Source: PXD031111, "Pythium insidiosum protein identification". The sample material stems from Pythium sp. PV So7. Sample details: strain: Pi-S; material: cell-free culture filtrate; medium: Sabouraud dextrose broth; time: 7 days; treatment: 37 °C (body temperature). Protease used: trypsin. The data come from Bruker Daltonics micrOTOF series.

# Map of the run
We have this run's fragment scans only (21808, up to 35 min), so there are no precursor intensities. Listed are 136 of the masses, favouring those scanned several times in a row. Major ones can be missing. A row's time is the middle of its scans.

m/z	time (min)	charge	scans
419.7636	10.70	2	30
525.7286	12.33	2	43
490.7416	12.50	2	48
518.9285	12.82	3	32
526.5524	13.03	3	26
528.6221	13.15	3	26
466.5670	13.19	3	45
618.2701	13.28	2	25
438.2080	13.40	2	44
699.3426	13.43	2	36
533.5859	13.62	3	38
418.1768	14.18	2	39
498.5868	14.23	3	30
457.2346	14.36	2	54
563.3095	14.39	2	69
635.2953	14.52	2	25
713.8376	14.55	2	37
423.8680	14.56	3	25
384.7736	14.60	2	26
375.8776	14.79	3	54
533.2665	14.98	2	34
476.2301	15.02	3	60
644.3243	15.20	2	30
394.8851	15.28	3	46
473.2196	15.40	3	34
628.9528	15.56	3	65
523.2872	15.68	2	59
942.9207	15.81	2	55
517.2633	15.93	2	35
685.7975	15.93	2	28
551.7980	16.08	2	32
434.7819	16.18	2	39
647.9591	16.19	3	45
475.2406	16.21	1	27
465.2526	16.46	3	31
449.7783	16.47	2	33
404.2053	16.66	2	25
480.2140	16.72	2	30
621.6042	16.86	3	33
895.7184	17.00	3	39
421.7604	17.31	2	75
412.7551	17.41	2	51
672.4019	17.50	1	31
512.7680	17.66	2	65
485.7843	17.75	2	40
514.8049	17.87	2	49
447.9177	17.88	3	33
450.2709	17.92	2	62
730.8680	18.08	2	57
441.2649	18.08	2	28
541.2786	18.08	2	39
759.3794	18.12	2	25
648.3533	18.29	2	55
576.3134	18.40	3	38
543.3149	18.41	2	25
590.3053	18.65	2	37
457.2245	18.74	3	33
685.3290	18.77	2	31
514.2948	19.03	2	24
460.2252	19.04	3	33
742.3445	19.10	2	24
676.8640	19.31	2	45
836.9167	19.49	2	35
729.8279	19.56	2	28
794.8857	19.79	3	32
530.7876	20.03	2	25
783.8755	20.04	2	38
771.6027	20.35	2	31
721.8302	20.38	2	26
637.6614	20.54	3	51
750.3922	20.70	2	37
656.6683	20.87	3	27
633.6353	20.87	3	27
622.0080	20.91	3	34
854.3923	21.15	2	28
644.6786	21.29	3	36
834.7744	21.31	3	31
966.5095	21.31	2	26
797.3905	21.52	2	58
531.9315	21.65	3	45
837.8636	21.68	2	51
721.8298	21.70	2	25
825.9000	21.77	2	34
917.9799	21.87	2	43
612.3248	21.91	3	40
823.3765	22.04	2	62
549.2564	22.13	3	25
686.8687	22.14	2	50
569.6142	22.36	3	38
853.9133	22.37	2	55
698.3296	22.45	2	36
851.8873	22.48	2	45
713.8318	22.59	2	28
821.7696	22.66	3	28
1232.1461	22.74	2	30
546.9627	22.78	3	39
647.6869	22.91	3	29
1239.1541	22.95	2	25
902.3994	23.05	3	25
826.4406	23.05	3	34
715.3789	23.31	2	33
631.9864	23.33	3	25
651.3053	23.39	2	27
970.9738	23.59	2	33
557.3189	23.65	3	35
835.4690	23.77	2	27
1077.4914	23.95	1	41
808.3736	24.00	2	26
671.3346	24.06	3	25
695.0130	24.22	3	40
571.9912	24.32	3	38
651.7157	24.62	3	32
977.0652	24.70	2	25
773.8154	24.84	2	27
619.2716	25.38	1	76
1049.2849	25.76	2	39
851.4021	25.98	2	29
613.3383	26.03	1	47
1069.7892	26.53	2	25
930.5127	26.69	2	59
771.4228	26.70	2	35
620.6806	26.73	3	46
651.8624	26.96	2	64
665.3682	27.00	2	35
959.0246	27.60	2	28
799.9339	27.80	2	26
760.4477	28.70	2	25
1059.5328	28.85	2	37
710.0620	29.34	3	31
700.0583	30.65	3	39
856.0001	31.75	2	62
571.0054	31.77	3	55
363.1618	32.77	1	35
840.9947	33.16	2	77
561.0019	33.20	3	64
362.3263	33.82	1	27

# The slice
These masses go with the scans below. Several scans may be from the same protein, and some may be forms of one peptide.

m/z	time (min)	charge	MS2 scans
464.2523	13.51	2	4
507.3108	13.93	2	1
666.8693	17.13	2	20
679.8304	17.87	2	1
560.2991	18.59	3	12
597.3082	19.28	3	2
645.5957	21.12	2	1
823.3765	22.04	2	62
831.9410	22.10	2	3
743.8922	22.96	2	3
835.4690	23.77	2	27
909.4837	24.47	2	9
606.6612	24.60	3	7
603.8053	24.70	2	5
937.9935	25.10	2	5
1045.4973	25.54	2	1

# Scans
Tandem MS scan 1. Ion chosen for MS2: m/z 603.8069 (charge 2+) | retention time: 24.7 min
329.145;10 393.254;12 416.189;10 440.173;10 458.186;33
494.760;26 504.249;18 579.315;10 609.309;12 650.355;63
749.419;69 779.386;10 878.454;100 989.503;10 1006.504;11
Peptide: (+42.01)-SAQEVADAFVK (firm)
Peak identities: 878.45 is y8; 749.42 is y7; 650.36 is y6; 458.19 is b4; 494.76 is y9-H2O 2+; 393.25 is y3; 1006.50 is y9; 329.15 is b3; 579.32 is y5; 440.17 is b4-H2O; 989.50 is y9-NH3

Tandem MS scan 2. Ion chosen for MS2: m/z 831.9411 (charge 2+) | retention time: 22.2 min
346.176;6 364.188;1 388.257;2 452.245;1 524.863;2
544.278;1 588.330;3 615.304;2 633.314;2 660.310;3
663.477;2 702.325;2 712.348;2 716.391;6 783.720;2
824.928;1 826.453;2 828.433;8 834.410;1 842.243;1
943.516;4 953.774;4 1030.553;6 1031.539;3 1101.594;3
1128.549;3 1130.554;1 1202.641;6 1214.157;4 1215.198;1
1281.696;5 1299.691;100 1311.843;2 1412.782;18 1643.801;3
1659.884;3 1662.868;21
Peptide: YSLPTASNLQAELQK (firm)
Peak identities: 1299.69 is y12; 1662.87 is prec; 1412.78 is y13; 346.18 is b3-H2O; 716.39 is y6; 1202.64 is y11; 1030.55 is y9; 1281.70 is y12-H2O; 943.52 is y8; 1101.59 is y10; 588.33 is y5; 1128.55 is b11-H2O; 633.31 is b6; 615.30 is b6-H2O; 388.26 is y3; 834.41 is b8; 544.28 is b5-H2O; 364.19 is b3

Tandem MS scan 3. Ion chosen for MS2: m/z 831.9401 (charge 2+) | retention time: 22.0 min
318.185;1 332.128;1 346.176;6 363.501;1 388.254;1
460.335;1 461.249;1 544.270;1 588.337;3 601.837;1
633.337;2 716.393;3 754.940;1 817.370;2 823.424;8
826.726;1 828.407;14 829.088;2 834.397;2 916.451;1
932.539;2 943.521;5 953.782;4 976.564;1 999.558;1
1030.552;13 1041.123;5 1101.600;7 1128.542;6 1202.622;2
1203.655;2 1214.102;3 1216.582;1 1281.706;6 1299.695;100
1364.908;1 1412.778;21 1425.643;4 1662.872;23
The same precursor as scan 2 and at about the same time. Recurring here: that scan's y5, y6, y8, y9, y10, y11, y12 and y13.
Peptide: YSLPTASNLQAELQK (firm)
Peak identities: 1299.70 is y12; 1662.87 is prec; 1412.78 is y13; 1030.55 is y9; 823.42 is prec-NH3 2+; 1101.60 is y10; 346.18 is b3-H2O; 943.52 is y8; 588.34 is y5; 716.39 is y6; 817.37 is b8-NH3; 834.40 is b8; 1202.62 is y11; 544.27 is b5-H2O; 388.25 is y3

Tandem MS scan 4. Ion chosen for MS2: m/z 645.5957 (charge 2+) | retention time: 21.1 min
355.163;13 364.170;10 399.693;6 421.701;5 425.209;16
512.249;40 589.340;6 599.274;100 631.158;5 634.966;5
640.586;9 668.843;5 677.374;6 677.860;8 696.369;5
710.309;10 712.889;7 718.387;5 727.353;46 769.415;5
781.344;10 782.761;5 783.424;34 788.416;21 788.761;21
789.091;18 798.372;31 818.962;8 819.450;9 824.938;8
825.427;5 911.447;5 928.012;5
Peptide: no reliable match

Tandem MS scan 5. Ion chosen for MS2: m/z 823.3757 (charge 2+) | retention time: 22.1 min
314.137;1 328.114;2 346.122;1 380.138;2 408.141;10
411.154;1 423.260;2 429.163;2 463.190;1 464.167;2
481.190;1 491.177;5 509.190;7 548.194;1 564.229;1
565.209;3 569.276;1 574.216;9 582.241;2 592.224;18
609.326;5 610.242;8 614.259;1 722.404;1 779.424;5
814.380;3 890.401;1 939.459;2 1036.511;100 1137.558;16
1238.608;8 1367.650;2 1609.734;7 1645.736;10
Peptide: not identified

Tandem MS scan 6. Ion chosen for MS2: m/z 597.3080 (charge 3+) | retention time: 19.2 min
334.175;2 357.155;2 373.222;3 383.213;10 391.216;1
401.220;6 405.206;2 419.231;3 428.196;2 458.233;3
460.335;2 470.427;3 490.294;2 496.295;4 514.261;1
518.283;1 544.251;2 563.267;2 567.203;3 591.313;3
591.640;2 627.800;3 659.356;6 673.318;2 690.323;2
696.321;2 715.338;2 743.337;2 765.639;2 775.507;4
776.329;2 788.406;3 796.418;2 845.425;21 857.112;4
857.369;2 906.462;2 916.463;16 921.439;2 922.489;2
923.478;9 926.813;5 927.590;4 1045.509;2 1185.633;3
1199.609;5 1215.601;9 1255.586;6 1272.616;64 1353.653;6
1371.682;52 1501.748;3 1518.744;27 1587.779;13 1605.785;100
Peptide: AISFVGGNQAGEYIHAR (firm)
Peak identities: 1605.79 is y15; 1272.62 is y12; 1371.68 is y13; 1518.74 is y14; 845.43 is y7; 916.46 is y8; 1587.78 is y15-H2O; 383.21 is y3; 1215.60 is y11; 401.22 is b4-H2O; 1255.59 is y12-NH3; 659.36 is y5; 1353.65 is y13-H2O; 496.30 is y4; 419.23 is b4; 627.80 is y12-H2O 2+; 1501.75 is y14-NH3; 788.41 is y6; 591.64 is prec-NH3 3+; 334.18 is int SFV; 514.26 is y9-NH3 2+

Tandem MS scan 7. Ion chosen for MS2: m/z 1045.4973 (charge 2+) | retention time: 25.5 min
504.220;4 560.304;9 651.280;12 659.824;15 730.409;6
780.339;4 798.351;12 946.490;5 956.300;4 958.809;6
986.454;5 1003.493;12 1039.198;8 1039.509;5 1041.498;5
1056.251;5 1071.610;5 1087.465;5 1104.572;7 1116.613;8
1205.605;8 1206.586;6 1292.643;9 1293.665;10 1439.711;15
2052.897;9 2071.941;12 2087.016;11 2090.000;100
Peptide: GLDSMFFSTTGSEAVENAVK (good)
Peak identities: 1439.71 is y14; 1003.49 is y10; 798.35 is b7; 651.28 is b6; 1292.64 is y13; 560.30 is y5; 1205.61 is y12; 1104.57 is y11; 730.41 is y7; 1087.47 is b10; 946.49 is y9; 780.34 is b7-H2O; 504.22 is b5

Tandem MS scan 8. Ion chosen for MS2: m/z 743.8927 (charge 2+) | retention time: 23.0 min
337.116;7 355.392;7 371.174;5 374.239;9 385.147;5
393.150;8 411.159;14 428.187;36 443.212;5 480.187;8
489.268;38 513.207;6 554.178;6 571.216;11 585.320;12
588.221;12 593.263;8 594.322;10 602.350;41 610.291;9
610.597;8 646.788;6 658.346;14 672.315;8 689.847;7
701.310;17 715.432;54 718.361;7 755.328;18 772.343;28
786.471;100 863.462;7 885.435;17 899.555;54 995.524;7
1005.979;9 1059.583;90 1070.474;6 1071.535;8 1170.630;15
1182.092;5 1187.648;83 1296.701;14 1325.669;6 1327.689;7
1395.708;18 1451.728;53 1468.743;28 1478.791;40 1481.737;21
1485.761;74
Peptide: AEED(+14.02)KNALLDQVK (speculative) or AE(+14.02)EDKNALLDQVK (speculative) or AEE(+14.02)DKNALLDQVK (speculative) or AEEDK(+14.02)NALLDQVK (speculative)
Peak identities (first sequence): 786.47 is y7; 715.43 is y6; 602.35 is y5; 489.27 is y4; 772.34 is b7; 755.33 is b7-NH3; 885.44 is b8; 701.31 is b6; 585.32 is y5-NH3; 374.24 is y3; 443.21 is b8 2+

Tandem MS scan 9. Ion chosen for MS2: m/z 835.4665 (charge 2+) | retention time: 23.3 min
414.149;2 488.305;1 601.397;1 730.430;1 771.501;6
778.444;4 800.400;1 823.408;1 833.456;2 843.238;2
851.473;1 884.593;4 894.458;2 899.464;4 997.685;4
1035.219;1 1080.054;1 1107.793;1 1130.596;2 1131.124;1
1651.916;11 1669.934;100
Peptide: unassigned

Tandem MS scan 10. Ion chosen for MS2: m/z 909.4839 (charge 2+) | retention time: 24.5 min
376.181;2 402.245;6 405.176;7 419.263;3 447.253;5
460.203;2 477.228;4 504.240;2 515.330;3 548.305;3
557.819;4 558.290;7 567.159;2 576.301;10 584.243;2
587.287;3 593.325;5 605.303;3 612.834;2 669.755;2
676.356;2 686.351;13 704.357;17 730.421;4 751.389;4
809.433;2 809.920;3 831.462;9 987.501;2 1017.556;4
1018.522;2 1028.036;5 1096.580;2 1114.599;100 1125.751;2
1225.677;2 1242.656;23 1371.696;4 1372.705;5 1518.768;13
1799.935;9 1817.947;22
Peptide: VTVFEQPWTNTLQVR (firm)
Peak identities: 1114.60 is y9; 1242.66 is y10; 1817.95 is prec; 704.36 is b6; 686.35 is y11 2+; 1518.77 is y12; 576.30 is b5; 831.46 is y7; 405.18 is int FEQ; 558.29 is b5-H2O; 402.25 is y3; 447.25 is b4; 1372.71 is y11 isotope; 1371.70 is y11; 730.42 is y6; 1017.56 is y8; 515.33 is y4; 548.31 is a5; 419.26 is a4; 809.43 is y13 2+; 987.50 is b8; 1096.58 is y9-H2O; 612.83 is y10-H2O 2+

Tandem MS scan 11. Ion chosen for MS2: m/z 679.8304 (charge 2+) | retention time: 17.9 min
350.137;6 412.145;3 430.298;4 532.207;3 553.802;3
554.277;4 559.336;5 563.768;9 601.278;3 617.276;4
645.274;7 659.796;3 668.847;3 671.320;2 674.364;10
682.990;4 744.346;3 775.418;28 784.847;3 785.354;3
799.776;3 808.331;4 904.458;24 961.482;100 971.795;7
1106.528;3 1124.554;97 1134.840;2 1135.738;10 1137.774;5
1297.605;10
Peptide: AYYGETDEIVAK (firm)
Peak identities: 961.48 is y9; 1124.55 is y10; 775.42 is y7; 904.46 is y8; 674.36 is y6; 559.34 is y5; 430.30 is y4; 1106.53 is y10-H2O; 671.32 is prec-NH3 2+

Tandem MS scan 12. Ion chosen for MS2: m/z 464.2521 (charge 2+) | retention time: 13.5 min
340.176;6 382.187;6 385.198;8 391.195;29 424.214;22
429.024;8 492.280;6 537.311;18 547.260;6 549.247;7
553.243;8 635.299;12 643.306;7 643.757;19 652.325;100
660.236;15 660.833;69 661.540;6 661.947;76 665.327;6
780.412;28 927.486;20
Peptide: FKDIYNK (good)
Peak identities: 652.33 is y5; 391.20 is b3; 780.41 is y6; 424.21 is y3; 927.49 is prec; 537.31 is y4; 635.30 is y5-NH3; 382.19 is b6-H2O 2+

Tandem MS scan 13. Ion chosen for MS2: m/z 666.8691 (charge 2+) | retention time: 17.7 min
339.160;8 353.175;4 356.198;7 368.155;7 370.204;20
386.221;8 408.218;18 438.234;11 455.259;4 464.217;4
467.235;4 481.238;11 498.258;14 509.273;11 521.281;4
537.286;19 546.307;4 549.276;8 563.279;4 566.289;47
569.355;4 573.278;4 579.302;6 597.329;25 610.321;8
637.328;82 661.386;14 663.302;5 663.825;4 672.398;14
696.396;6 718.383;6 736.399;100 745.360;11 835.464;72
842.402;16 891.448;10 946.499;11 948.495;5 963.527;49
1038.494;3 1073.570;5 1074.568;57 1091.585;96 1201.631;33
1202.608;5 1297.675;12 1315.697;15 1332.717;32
Peptide: LQQQVVAGTNFK (firm)
Peak identities: 736.40 is y7; 1091.59 is y10; 637.33 is y6; 835.46 is y8; 1074.57 is y10-NH3; 963.53 is y9; 566.29 is y5; 1201.63 is y11-H2O; 1332.72 is prec; 597.33 is b5; 370.20 is b3; 537.29 is y10-H2O 2+; 408.22 is y3; 498.26 is b4; 509.27 is y4; 946.50 is y9-NH3; 481.24 is b4-NH3; 610.32 is y11 2+; 549.28 is y5-NH3; 718.38 is y7-H2O; 696.40 is b6; 1202.61 is y11-NH3; 1073.57 is y10-H2O; 455.26 is int QQVV; 353.18 is b3-NH3

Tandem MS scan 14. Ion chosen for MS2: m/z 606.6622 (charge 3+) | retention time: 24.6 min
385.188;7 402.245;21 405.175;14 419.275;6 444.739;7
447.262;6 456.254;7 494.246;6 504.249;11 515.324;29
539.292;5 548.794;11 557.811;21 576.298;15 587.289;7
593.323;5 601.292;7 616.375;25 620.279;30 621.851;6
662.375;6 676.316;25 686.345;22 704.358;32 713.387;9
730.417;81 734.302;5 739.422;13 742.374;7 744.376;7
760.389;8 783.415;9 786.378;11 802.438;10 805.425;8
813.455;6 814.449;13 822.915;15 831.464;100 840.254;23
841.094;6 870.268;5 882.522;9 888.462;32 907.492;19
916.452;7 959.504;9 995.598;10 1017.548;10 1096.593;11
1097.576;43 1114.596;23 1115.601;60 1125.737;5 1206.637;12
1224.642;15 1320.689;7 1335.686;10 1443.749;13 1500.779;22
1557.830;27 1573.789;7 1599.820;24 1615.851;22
The same neutral mass as scan 10, in a different charge state and at about the same time. Recurring here: that scan's b6, y3, y4, y6, y7, y8, y9 and y11 2+.
Peptide: VTVFEQPWTNTLQVR (firm)
Peak identities: 831.46 is y7; 730.42 is y6; 1097.58 is y9-NH3; 704.36 is b6; 515.32 is y4; 616.38 is y5; 1599.82 is y13-H2O; 1114.60 is y9; 1500.78 is y12-H2O; 686.35 is y11 2+; 557.81 is y9 2+; 402.25 is y3; 576.30 is b5; 1224.64 is y10-H2O; 405.18 is int FEQ; 814.45 is y7-NH3; 1096.59 is y9-H2O; 548.79 is y9-H2O 2+; 1017.55 is y8; 713.39 is y6-NH3; 385.19 is int PWT; 813.46 is y7-H2O; 447.26 is b4

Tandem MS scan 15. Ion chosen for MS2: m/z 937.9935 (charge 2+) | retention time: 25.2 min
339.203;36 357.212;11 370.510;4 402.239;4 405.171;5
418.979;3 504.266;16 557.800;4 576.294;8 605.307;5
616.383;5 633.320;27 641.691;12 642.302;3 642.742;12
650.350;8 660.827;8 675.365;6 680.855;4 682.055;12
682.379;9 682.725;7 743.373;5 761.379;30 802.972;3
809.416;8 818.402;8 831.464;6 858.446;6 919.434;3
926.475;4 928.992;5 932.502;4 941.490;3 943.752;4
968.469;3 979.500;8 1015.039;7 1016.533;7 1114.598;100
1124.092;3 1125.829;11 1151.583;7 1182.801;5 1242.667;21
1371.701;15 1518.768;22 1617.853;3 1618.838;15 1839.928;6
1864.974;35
Relative to scan 14, this peptide measures about 57.01 Da heavier. Shared peaks include that scan's y3, y5, y7, y9 and y9 2+. Moved by the same mass: scan 14's b5 to 633.32, b6 to 761.38.
Peptide: (+57.02)-VTVFEQPWTNTLQVR (fair)
Peak identities: 1114.60 is y9; 339.20 is b3-H2O; 761.38 is b6; 633.32 is b5; 1518.77 is y12; 1242.67 is y10; 1371.70 is y11; 357.21 is b3; 809.42 is y13 2+; 831.46 is y7; 858.45 is b7; 743.37 is b6-H2O; 928.99 is prec-H2O 2+; 616.38 is y5; 402.24 is y3; 557.80 is y9 2+; 1617.85 is y13

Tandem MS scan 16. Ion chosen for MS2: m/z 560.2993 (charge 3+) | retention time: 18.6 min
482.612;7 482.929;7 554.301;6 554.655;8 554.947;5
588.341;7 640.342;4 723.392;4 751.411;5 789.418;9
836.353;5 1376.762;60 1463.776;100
Peptide: TNSPLR(+14.02)LC(+57.02)YTNVAR (speculative)
Peak identities: 1463.78 is y12; 1376.76 is y11; 789.42 is y13 2+; 554.30 is prec-H2O 3+; 723.39 is y6; 640.34 is y10 2+

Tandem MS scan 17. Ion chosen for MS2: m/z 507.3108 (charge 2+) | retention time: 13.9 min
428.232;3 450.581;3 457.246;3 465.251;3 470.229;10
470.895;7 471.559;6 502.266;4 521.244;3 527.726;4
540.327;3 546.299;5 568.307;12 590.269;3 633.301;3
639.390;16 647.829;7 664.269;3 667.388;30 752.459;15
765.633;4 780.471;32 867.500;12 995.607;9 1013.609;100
Peptide: unidentified

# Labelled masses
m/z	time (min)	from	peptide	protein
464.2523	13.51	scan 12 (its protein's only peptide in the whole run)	FKDIYNK	Chitin-binding type-4 domain-containing protein (A0AAD5LTF7) (rests on one peptide)
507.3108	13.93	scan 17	unknown	-
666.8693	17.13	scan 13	LQQQVVAGTNFK	Cystatin domain-containing protein (A0AAD5LRM4)
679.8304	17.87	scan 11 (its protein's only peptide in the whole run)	AYYGETDEIVAK	Triosephosphate isomerase (A0AAD5Q5F9) (rests on one peptide)
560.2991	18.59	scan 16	TNSPLR(+14.02)LC(+57.02)YTNVAR (only a guess)	Cystatin domain-containing protein (A0AAD5LRM4), if the peptide is right
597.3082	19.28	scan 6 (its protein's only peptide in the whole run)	AISFVGGNQAGEYIHAR	methylmalonate-semialdehyde dehydrogenase (CoA acylating) (A0A8K1C6V8) (rests on one peptide)
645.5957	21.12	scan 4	unknown	-
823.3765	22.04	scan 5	unknown	-
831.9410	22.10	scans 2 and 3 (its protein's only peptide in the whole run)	YSLPTASNLQAELQK	TRP C-terminal domain-containing protein (A0AAD5M1D9) (rests on one peptide)
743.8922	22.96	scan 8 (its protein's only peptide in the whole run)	AEED(+14.02)KNALLDQVK (only a guess)	FHA domain-containing protein (A0A8K1FLK3), if the peptide is right (rests on one peptide)
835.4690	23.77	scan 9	unknown	-
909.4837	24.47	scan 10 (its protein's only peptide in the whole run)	VTVFEQPWTNTLQVR	AB hydrolase-1 domain-containing protein (A0AAD5LNI1) (rests on one peptide)
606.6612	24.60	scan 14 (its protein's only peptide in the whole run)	VTVFEQPWTNTLQVR	AB hydrolase-1 domain-containing protein (A0AAD5LNI1) (rests on one peptide)
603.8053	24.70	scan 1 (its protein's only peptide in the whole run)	(+42.01)-SAQEVADAFVK	Nuclear transport factor 2 (A0AAD5M6H8) (rests on one peptide)
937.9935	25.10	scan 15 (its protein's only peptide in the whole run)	(+57.02)-VTVFEQPWTNTLQVR (uncertain)	AB hydrolase-1 domain-containing protein (A0AAD5LNI1), if the peptide is right (rests on one peptide)
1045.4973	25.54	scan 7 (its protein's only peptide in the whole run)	GLDSMFFSTTGSEAVENAVK	4-aminobutyrate transaminase (A0AAD5Q3J1) (rests on one peptide)